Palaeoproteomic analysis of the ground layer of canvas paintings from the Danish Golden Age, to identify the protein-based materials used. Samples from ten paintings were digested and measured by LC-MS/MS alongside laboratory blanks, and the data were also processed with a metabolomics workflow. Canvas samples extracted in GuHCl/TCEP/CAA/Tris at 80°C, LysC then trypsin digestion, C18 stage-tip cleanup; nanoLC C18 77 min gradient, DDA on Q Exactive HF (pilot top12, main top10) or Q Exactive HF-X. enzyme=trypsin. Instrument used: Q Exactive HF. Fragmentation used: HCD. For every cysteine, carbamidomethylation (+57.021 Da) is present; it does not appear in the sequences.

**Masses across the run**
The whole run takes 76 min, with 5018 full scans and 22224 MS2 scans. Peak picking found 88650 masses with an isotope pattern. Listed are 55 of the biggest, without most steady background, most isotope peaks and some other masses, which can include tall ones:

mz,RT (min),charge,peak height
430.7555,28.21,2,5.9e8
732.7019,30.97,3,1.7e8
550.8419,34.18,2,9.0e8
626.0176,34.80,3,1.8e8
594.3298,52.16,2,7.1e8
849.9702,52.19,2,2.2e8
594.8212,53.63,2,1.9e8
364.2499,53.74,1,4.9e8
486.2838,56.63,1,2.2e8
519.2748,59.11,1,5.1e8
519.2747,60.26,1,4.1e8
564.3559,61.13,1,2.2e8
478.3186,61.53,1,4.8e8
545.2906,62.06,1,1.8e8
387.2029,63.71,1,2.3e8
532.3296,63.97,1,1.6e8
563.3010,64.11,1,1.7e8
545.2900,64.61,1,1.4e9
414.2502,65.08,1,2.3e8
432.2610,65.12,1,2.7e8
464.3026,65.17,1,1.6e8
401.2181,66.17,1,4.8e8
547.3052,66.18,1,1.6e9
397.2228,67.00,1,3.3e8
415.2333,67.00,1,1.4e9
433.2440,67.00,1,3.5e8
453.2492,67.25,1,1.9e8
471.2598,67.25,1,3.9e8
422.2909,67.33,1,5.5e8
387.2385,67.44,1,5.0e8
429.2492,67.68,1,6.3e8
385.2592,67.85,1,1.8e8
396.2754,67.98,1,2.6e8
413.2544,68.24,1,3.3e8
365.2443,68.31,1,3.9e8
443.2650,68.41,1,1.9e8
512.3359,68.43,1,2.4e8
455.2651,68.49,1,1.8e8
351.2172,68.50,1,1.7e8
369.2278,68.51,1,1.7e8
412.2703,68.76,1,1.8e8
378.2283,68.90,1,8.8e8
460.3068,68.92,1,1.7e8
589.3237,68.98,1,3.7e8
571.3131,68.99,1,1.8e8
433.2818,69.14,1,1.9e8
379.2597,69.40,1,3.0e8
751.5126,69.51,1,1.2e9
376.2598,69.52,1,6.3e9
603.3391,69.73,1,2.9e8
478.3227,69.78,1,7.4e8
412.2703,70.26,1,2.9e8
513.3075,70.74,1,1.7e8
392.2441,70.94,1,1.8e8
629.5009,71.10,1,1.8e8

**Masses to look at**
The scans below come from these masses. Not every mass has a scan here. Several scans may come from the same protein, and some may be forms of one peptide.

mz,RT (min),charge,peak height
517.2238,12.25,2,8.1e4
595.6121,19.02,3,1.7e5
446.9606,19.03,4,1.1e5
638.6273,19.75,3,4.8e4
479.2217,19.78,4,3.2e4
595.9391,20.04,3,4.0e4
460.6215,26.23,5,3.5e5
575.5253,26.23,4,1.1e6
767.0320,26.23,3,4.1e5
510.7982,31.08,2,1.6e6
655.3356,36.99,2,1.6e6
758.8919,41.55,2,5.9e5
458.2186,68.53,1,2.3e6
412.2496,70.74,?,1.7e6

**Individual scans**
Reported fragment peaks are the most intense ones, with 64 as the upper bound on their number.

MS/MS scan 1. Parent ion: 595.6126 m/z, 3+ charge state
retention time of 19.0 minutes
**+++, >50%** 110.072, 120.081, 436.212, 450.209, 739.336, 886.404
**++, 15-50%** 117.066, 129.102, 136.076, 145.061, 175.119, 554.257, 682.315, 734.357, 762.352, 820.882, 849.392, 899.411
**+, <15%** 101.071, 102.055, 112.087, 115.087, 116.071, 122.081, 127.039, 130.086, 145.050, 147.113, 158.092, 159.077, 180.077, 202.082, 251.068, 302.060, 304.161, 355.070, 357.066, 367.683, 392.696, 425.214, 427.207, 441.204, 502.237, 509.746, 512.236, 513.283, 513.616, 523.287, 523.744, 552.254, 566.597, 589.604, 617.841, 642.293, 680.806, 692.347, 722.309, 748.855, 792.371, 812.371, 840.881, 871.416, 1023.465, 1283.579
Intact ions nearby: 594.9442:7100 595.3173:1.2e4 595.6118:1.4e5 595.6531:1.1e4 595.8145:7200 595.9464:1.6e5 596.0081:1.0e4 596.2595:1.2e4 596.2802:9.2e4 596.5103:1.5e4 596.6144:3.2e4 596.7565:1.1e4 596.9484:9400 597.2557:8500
Peak labels: 175.119 [y1+], 425.214 [y3+], 554.257 [y4+], 682.315 [y5+], 739.336 [y6+], 886.404 [y7+], 1023.465 [y8+], 512.236 [y8++], 1283.579 [y10+], 642.293 [y10++], 748.855 [y12++], 792.371 [y13++], 820.882 [y14++], 849.392 [y15++], 566.597 [y15+++], 145.061 [b2+], 202.082 [b3+], 502.237 [b6+], 762.352 [b8+], 899.411 [b9+], 450.209 [b9++], 523.744 [b10++], 552.254 [b11++], 680.806 [b13++], 158.092 [y1-NH3+], 722.309 [y6-NH3+], 812.371 [y14-NH3++], 840.881 [y15-NH3++], 441.204 [b9-H2O++], 117.066 [a2+], 734.357 [a8+], 871.416 [a9+], 589.604 [precursor-H2O+++], 101.071 [imm. Q], 102.055 [imm. E], 110.072 [imm. H], 112.087 [imm. R-NH3], 120.081 [imm. F], 136.076 [imm. Y]
Peptide: SGGSGRPYHFGQESYR - 0.99
From: Cupin type-1 domain-containing protein (CFC21_068117, A0A9R1KPG0, Triticum aestivum)

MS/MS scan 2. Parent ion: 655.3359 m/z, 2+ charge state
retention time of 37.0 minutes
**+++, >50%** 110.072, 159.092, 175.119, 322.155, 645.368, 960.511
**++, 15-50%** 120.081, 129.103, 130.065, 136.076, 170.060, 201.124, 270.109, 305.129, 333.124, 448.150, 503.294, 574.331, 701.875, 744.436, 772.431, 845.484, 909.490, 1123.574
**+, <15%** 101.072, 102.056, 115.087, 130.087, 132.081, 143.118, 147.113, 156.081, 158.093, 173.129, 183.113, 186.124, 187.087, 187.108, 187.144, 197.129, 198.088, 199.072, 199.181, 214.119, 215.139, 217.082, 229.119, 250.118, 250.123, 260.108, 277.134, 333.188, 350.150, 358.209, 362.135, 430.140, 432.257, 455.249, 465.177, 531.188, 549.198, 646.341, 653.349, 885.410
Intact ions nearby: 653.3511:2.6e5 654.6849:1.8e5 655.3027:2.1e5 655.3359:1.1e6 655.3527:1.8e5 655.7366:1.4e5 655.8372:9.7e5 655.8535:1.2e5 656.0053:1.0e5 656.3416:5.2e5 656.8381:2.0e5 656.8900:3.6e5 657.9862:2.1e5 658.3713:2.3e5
Peak labels: 175.119 [y1+], 333.188 [y3+], 432.257 [y4+], 503.294 [y5+], 574.331 [y6+], 645.368 [y7+], 744.436 [y8+], 845.484 [y9+], 960.511 [y10+], 1123.574 [y11+], 350.150 [b2+], 465.177 [b3+], 158.093 [y1-NH3+], 322.155 [a2+], 173.129 [internal TV-CO], 183.113 [internal TV-H2O], 199.072 [internal DT-H2O], 201.124 [internal TV], 214.119 [internal AAA], 217.082 [internal DT], 136.076 [imm. Y], 159.092 [imm. W]
Peptide: WYDTVAAAVASR - 0.99
From: Translation elongation factor EF1B beta/delta subunit guanine nucleotide exchange domain-containing protein (CAMPLR22A2D_LOCUS1132, A0A7H4LD45, Triticum aestivum)

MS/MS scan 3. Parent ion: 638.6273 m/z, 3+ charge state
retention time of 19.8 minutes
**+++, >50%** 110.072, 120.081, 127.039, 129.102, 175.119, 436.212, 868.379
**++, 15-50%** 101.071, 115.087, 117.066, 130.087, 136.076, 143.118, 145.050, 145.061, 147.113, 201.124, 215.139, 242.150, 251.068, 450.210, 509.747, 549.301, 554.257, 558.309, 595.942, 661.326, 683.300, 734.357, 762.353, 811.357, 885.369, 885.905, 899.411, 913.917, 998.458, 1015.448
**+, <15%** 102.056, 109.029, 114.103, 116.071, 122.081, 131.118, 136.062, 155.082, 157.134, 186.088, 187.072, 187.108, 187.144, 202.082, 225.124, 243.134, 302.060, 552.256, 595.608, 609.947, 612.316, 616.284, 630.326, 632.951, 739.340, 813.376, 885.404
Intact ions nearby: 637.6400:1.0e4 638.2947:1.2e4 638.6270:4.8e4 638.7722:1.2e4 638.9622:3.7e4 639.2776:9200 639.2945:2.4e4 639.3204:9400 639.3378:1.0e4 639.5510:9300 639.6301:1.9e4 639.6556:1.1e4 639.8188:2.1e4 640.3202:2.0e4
Against scan 1, the neutral mass is about 129.04 Da heavier. The peaks in common include scan 1's b2+, b3+, b8+, b9+, b9++ and b11++. Shifted by that mass: scan 1's y3+ to 554.257 (y4+ here), y4+ to 683.300 (y5+ here), y5+ to 811.357 (y6+ here), y6+ to 868.379 (y7+ here), y7+ to 1015.448 (y8+ here).
Peak labels: 554.257 [y4+], 683.300 [y5+], 811.357 [y6+], 868.379 [y7+], 1015.448 [y8+], 813.376 [y13++], 885.404 [y15++], 913.917 [y16++], 145.061 [b2+], 202.082 [b3+], 762.353 [b8+], 899.411 [b9+], 450.210 [b9++], 552.256 [b11++], 616.284 [b12++], 117.066 [a2+], 734.357 [a8+], 632.951 [precursor-NH3+++], 186.088 [internal GQ], 101.071 [imm. Q], 102.056 [imm. E], 110.072 [imm. H], 120.081 [imm. F], 136.076 [imm. Y], 885.905 [y15++ isotope]
Peptide: SGGSGRPYHFGQESYRE - 0.99
From: Cupin type-1 domain-containing protein (CFC21_068117, A0A9R1KPG0, Triticum aestivum)

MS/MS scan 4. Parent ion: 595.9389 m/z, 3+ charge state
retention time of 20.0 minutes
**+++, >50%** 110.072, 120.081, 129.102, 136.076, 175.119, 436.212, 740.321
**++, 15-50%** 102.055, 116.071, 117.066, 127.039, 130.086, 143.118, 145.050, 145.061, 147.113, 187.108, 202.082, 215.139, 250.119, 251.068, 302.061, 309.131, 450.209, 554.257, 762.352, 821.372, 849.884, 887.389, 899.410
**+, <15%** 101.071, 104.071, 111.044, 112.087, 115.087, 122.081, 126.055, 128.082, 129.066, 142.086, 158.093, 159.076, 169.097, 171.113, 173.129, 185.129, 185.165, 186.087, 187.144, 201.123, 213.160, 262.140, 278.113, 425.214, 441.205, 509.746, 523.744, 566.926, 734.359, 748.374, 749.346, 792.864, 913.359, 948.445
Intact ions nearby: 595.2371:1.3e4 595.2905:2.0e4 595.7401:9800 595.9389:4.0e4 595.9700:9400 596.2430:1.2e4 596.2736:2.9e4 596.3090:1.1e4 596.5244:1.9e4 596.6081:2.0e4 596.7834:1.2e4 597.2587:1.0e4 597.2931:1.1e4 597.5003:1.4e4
Compared with scan 1, this peptide measures about 0.98 Da heavier. Recurring here: scan 1's b3+, b8+, b9+, b9++, b10++, y1+, y3+ and y4+. Shifted by that mass, divided by the ion's charge: scan 1's y6+ to 740.321, y7+ to 887.389, y12++ to 749.346, y13++ to 792.864, y14++ to 821.372.
Peak labels: 175.119 [y1+], 425.214 [y3+], 554.257 [y4+], 740.321 [y6+], 887.389 [y7+], 749.346 [y12++], 792.864 [y13++], 821.372 [y14++], 849.884 [y15++], 566.926 [y15+++], 145.061 [b2+], 202.082 [b3+], 762.352 [b8+], 899.410 [b9+], 450.209 [b9++], 523.744 [b10++], 158.093 [y1-NH3+], 441.205 [b9-H2O++], 117.066 [a2+], 734.359 [a8+], 102.055 [imm. E], 110.072 [imm. H], 112.087 [imm. R-NH3], 120.081 [imm. F], 136.076 [imm. Y]
Peptide: SGGSGRPYHFGQ(deam)ESYR - 0.98
From: Cupin type-1 domain-containing protein (CFC21_068117, A0A9R1KPG0, Triticum aestivum)

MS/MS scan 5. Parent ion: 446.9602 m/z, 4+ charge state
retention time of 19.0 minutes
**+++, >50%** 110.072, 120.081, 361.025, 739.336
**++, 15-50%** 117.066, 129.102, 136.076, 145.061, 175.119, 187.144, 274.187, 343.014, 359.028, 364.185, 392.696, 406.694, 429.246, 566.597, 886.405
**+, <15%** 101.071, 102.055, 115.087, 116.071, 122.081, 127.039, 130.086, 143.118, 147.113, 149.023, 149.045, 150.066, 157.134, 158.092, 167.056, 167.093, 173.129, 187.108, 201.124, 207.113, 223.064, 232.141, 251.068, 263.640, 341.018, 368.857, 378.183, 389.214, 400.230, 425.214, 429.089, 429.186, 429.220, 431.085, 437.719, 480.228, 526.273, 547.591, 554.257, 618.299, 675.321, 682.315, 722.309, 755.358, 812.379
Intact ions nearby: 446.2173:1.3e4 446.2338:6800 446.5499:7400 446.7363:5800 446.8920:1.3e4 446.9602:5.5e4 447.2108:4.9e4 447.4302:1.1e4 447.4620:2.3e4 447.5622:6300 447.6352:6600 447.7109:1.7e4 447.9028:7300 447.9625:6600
The same neutral mass as scan 1, at another charge and at about the same time. The peaks in common include scan 1's b2+, y1+, y3+, y4+, y5+, y6+, y7+ and y15+++.
Peak labels: 175.119 [y1+], 425.214 [y3+], 554.257 [y4+], 682.315 [y5+], 739.336 [y6+], 886.405 [y7+], 547.591 [y14+++], 566.597 [y15+++], 145.061 [b2+], 158.092 [y1-NH3+], 722.309 [y6-NH3+], 117.066 [a2+], 101.071 [imm. Q], 102.055 [imm. E], 110.072 [imm. H], 120.081 [imm. F], 136.076 [imm. Y]
Peptide: SGGSGRPYHFGQESYR - 0.99
From: Cupin type-1 domain-containing protein (CFC21_068117, A0A9R1KPG0, Triticum aestivum)

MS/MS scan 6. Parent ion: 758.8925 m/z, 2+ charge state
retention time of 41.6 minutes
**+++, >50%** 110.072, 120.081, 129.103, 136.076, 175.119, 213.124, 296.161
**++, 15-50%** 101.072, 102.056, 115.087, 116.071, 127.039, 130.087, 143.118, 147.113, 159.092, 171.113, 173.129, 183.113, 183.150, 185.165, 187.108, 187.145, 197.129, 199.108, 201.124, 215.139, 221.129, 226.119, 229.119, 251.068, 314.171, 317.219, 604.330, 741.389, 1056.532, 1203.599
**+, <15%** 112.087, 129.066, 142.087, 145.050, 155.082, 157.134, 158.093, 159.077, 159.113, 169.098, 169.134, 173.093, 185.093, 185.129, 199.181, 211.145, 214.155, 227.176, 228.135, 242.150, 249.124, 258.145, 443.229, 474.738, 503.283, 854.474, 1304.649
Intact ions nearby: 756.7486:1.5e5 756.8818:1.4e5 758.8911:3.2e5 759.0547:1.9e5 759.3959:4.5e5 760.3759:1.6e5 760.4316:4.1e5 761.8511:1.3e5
Peak labels: 147.113 [y1+], 317.219 [y3+], 503.283 [y5+], 604.330 [y6+], 741.389 [y7+], 854.474 [y8+], 1056.532 [y10+], 1203.599 [y11+], 1304.649 [y12+], 213.124 [b2+], 314.171 [b3+], 129.103 [y1-H2O+], 130.087 [y1-NH3+], 296.161 [b3-H2O+], 443.229 [b4-H2O+], 185.129 [a2+], 110.072 [imm. H], 120.081 [imm. F]
Peptide: (ac)-AVTFSDLHTADGLK - 0.99
From: Translation elongation factor EF1B beta/delta subunit guanine nucleotide exchange domain-containing protein (CAMPLR22A2D_LOCUS1132, A0A7H4LD45, Triticum aestivum)

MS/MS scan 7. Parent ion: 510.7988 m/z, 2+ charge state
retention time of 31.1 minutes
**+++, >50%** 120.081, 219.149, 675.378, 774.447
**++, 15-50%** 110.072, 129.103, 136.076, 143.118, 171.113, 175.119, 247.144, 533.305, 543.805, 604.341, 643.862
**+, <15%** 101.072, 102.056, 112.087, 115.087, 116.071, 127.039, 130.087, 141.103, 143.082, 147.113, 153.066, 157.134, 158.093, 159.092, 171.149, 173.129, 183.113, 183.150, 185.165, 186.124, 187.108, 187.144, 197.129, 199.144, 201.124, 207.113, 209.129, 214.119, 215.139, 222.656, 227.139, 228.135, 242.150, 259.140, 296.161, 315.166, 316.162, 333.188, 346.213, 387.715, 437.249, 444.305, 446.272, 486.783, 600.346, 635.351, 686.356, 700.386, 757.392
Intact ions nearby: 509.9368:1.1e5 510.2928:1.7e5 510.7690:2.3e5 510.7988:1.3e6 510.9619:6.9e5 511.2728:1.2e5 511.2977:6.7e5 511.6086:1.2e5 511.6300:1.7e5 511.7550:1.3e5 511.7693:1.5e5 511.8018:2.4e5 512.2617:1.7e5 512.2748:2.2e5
Peak labels: 175.119 [y1+], 333.188 [y3+], 446.272 [y4+], 533.305 [y5+], 604.341 [y6+], 675.378 [y7+], 774.447 [y8+], 247.144 [b2+], 346.213 [b3+], 158.093 [y1-NH3+], 259.140 [y2-NH3+], 316.162 [y3-NH3+], 219.149 [a2+], 115.087 [internal AA-CO], 143.082 [internal AA], 143.118 [internal VA-CO], 171.113 [internal VA], 171.149 [internal VV-CO], 173.129 [internal SI-CO], 183.113 [internal SI-H2O], 199.144 [internal VV], 201.124 [internal SI], 242.150 [internal VAA], 112.087 [imm. R-NH3], 120.081 [imm. F]
Peptide: FVVAASIGTR - 0.99
From: Inosine-5'-monophosphate dehydrogenase (LOC123113512, A0A3B6LUD2, Triticum aestivum)

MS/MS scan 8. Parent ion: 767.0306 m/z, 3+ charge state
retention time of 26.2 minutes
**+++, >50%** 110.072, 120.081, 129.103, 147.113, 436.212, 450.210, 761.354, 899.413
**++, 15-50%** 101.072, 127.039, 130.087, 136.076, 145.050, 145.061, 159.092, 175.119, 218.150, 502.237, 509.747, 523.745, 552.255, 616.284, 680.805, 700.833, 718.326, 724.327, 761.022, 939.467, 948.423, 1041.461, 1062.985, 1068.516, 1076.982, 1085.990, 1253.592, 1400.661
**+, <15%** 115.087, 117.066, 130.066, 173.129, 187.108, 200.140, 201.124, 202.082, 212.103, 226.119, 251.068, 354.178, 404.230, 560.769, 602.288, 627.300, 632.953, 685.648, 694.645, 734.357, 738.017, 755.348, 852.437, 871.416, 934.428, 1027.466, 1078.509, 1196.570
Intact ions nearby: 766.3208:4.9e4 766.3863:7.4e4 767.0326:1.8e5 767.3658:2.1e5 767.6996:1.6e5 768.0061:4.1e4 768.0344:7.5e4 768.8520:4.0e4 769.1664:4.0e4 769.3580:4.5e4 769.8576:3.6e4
Relative to scan 3, the neutral mass is about 385.21 Da heavier. The peaks in common include scan 3's b2+, b3+, b9+, b9++, b11++ and b12++. Shifted by that mass: scan 3's y4+ to 939.467 (y7+ here), y5+ to 1068.516 (y8+ here), y6+ to 1196.570 (y9+ here), y7+ to 1253.592 (y10+ here), y8+ to 1400.661 (y11+ here).
Peak labels: 147.113 [y1+], 218.150 [y2+], 404.230 [y3+], 852.437 [y6+], 939.467 [y7+], 1068.516 [y8+], 1196.570 [y9+], 1253.592 [y10+], 627.300 [y10++], 1400.661 [y11+], 700.833 [y11++], 738.017 [y19+++], 145.061 [b2+], 202.082 [b3+], 502.237 [b6+], 899.413 [b9+], 450.210 [b9++], 523.745 [b10++], 552.255 [b11++], 616.284 [b12++], 680.805 [b13++], 724.327 [b14++], 948.423 [b17++], 1041.461 [b18++], 1076.982 [b19++], 129.103 [y1-H2O+], 130.087 [y1-NH3+], 200.140 [y2-H2O+], 201.124 [y2-NH3+], 117.066 [a2+], 871.416 [a9+], 761.022 [precursor-H2O+++], 761.354 [precursor-NH3+++], 101.072 [imm. Q], 110.072 [imm. H], 120.081 [imm. F], 136.076 [imm. Y], 159.092 [imm. W]
Peptide: SGGSGRPYHFGQESYREWAK - 0.99
From: Cupin type-1 domain-containing protein (CFC21_068117, A0A9R1KPG0, Triticum aestivum)

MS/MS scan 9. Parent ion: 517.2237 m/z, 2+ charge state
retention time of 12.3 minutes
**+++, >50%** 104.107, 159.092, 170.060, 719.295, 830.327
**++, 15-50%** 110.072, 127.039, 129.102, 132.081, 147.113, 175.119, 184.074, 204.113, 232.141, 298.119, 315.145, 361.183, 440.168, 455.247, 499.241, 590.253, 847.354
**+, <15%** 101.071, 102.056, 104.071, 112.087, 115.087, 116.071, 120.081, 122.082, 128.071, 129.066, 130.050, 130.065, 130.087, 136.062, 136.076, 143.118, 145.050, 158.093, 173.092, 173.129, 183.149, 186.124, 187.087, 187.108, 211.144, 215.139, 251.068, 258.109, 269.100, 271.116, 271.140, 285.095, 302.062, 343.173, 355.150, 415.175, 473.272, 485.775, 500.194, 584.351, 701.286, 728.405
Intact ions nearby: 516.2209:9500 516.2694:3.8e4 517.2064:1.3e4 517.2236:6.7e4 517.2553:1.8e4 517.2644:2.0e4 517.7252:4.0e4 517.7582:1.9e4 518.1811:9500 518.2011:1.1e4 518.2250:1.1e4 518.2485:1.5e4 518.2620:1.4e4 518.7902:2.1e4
Peak labels: 175.119 [y1+], 232.141 [y2+], 361.183 [y3+], 590.253 [y6+], 719.295 [y7+], 847.354 [y8+], 315.145 [b2+], 158.093 [y1-NH3+], 343.173 [y3-H2O+], 701.286 [y7-H2O+], 830.327 [y8-NH3+], 415.175 [y8-H2O++], 298.119 [b2-NH3+], 101.071 [imm. Q], 102.056 [imm. E], 112.087 [imm. R-NH3], 159.092 [imm. W]
Peptide: WQEGGDEGR - 0.99
From: Cupin type-1 domain-containing protein (CFC21_068117, A0A9R1KPG0, Triticum aestivum)

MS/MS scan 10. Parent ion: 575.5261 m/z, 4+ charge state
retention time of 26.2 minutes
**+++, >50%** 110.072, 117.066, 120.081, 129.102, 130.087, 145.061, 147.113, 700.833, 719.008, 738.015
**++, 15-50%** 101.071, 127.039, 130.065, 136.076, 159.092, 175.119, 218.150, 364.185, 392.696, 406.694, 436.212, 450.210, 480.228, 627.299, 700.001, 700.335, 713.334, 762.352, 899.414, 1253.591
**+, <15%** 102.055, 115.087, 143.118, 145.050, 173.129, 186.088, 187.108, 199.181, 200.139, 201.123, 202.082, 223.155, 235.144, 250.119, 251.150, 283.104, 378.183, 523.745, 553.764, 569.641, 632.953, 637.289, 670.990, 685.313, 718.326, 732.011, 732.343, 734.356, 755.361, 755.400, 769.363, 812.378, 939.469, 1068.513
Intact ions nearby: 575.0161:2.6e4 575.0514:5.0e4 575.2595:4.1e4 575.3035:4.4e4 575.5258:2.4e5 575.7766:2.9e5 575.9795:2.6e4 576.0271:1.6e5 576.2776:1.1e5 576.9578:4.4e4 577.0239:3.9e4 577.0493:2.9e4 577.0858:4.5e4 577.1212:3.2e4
Same neutral mass as scan 8, at another charge and at about the same time. Shared peaks include scan 8's y1+, y2+, y7+, y8+, y10+, y10++, y11++ and y19+++.
Peak labels: 147.113 [y1+], 218.150 [y2+], 939.469 [y7+], 1068.513 [y8+], 1253.591 [y10+], 627.299 [y10++], 700.833 [y11++], 769.363 [y12++], 670.990 [y16+++], 700.001 [y17+++], 719.008 [y18+++], 738.015 [y19+++], 553.764 [y19++++], 145.061 [b2+], 202.082 [b3+], 762.352 [b8+], 899.414 [b9+], 450.210 [b9++], 523.745 [b10++], 718.326 [b19+++], 129.102 [y1-H2O+], 130.087 [y1-NH3+], 200.139 [y2-H2O+], 201.123 [y2-NH3+], 117.066 [a2+], 734.356 [a8+], 186.088 [internal GQ], 101.071 [imm. Q], 102.055 [imm. E], 110.072 [imm. H], 120.081 [imm. F], 136.076 [imm. Y], 159.092 [imm. W], 700.335 [y17+++ isotope]
Peptide: SGGSGRPYHFGQESYREWAK - 0.99
From: Cupin type-1 domain-containing protein (CFC21_068117, A0A9R1KPG0, Triticum aestivum)

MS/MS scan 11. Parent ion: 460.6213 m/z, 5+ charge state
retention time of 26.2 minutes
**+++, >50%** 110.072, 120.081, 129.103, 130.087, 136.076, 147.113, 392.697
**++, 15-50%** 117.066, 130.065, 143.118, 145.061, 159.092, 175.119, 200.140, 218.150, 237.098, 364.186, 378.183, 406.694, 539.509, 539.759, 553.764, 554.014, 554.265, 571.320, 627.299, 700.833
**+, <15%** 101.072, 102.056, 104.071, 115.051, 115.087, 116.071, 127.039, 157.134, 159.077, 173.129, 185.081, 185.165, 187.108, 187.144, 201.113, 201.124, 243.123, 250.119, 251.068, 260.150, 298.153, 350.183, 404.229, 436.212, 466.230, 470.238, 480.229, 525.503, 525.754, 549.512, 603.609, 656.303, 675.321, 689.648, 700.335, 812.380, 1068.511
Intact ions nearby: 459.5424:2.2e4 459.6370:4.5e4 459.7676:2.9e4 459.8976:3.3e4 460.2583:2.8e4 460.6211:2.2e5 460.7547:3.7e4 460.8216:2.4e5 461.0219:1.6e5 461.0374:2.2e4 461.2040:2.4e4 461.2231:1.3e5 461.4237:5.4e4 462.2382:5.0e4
Same neutral mass as scan 8, at another charge and at about the same time. Recurring here: that scan's b2+, y1+, y2+, y3+, y8+, y10++ and y11++.
Peak labels: 147.113 [y1+], 218.150 [y2+], 404.229 [y3+], 470.238 [y7++], 1068.511 [y8+], 627.299 [y10++], 700.833 [y11++], 145.061 [b2+], 129.103 [y1-H2O+], 130.087 [y1-NH3+], 200.140 [y2-H2O+], 201.124 [y2-NH3+], 525.754 [y8-H2O++], 117.066 [a2+], 101.072 [imm. Q], 102.056 [imm. E], 110.072 [imm. H], 120.081 [imm. F], 136.076 [imm. Y], 159.092 [imm. W]
Peptide: SGGSGRPYHFGQESYREWAK - 0.90
From: Cupin type-1 domain-containing protein (CFC21_068117, A0A9R1KPG0, Triticum aestivum)

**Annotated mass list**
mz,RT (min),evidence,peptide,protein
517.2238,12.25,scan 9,WQEGGDEGR,Cupin type-1 domain-containing protein (A0A9R1KPG0)
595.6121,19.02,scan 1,SGGSGRPYHFGQESYR,Cupin type-1 domain-containing protein (A0A9R1KPG0)
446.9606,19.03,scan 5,SGGSGRPYHFGQESYR,Cupin type-1 domain-containing protein (A0A9R1KPG0)
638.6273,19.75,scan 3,SGGSGRPYHFGQESYRE,Cupin type-1 domain-containing protein (A0A9R1KPG0)
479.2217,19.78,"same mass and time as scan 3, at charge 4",SGGSGRPYHFGQESYRE,Cupin type-1 domain-containing protein (A0A9R1KPG0)
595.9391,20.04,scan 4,SGGSGRPYHFGQ(deam)ESYR,Cupin type-1 domain-containing protein (A0A9R1KPG0)
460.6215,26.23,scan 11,SGGSGRPYHFGQESYREWAK,Cupin type-1 domain-containing protein (A0A9R1KPG0)
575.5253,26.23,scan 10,SGGSGRPYHFGQESYREWAK,Cupin type-1 domain-containing protein (A0A9R1KPG0)
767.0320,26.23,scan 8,SGGSGRPYHFGQESYREWAK,Cupin type-1 domain-containing protein (A0A9R1KPG0)
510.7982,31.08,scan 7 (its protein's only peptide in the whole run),FVVAASIGTR,Inosine-5'-monophosphate dehydrogenase (A0A3B6LUD2) (rests on one peptide)
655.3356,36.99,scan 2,WYDTVAAAVASR,Translation elongation factor EF1B beta/delta subunit guanine nucleotide exchange domain-containing protein (A0A7H4LD45)
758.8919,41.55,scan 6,(ac)-AVTFSDLHTADGLK,Translation elongation factor EF1B beta/delta subunit guanine nucleotide exchange domain-containing protein (A0A7H4LD45)
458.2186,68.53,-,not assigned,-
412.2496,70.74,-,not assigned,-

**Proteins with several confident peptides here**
- Scans 1, 3, 4, 5, 8, 9, 10 and 11: 4 peptides of Cupin type-1 domain-containing protein (CFC21_068117, A0A9R1KPG0, Triticum aestivum). These scans cover residues 39-67 of its 500 residues.
- Scans 2 and 6: 2 peptides of Translation elongation factor EF1B beta/delta subunit guanine nucleotide exchange domain-containing protein (CAMPLR22A2D_LOCUS1132, A0A7H4LD45, Triticum aestivum). These scans cover residues 2-15 and 57-68 of its 222 residues.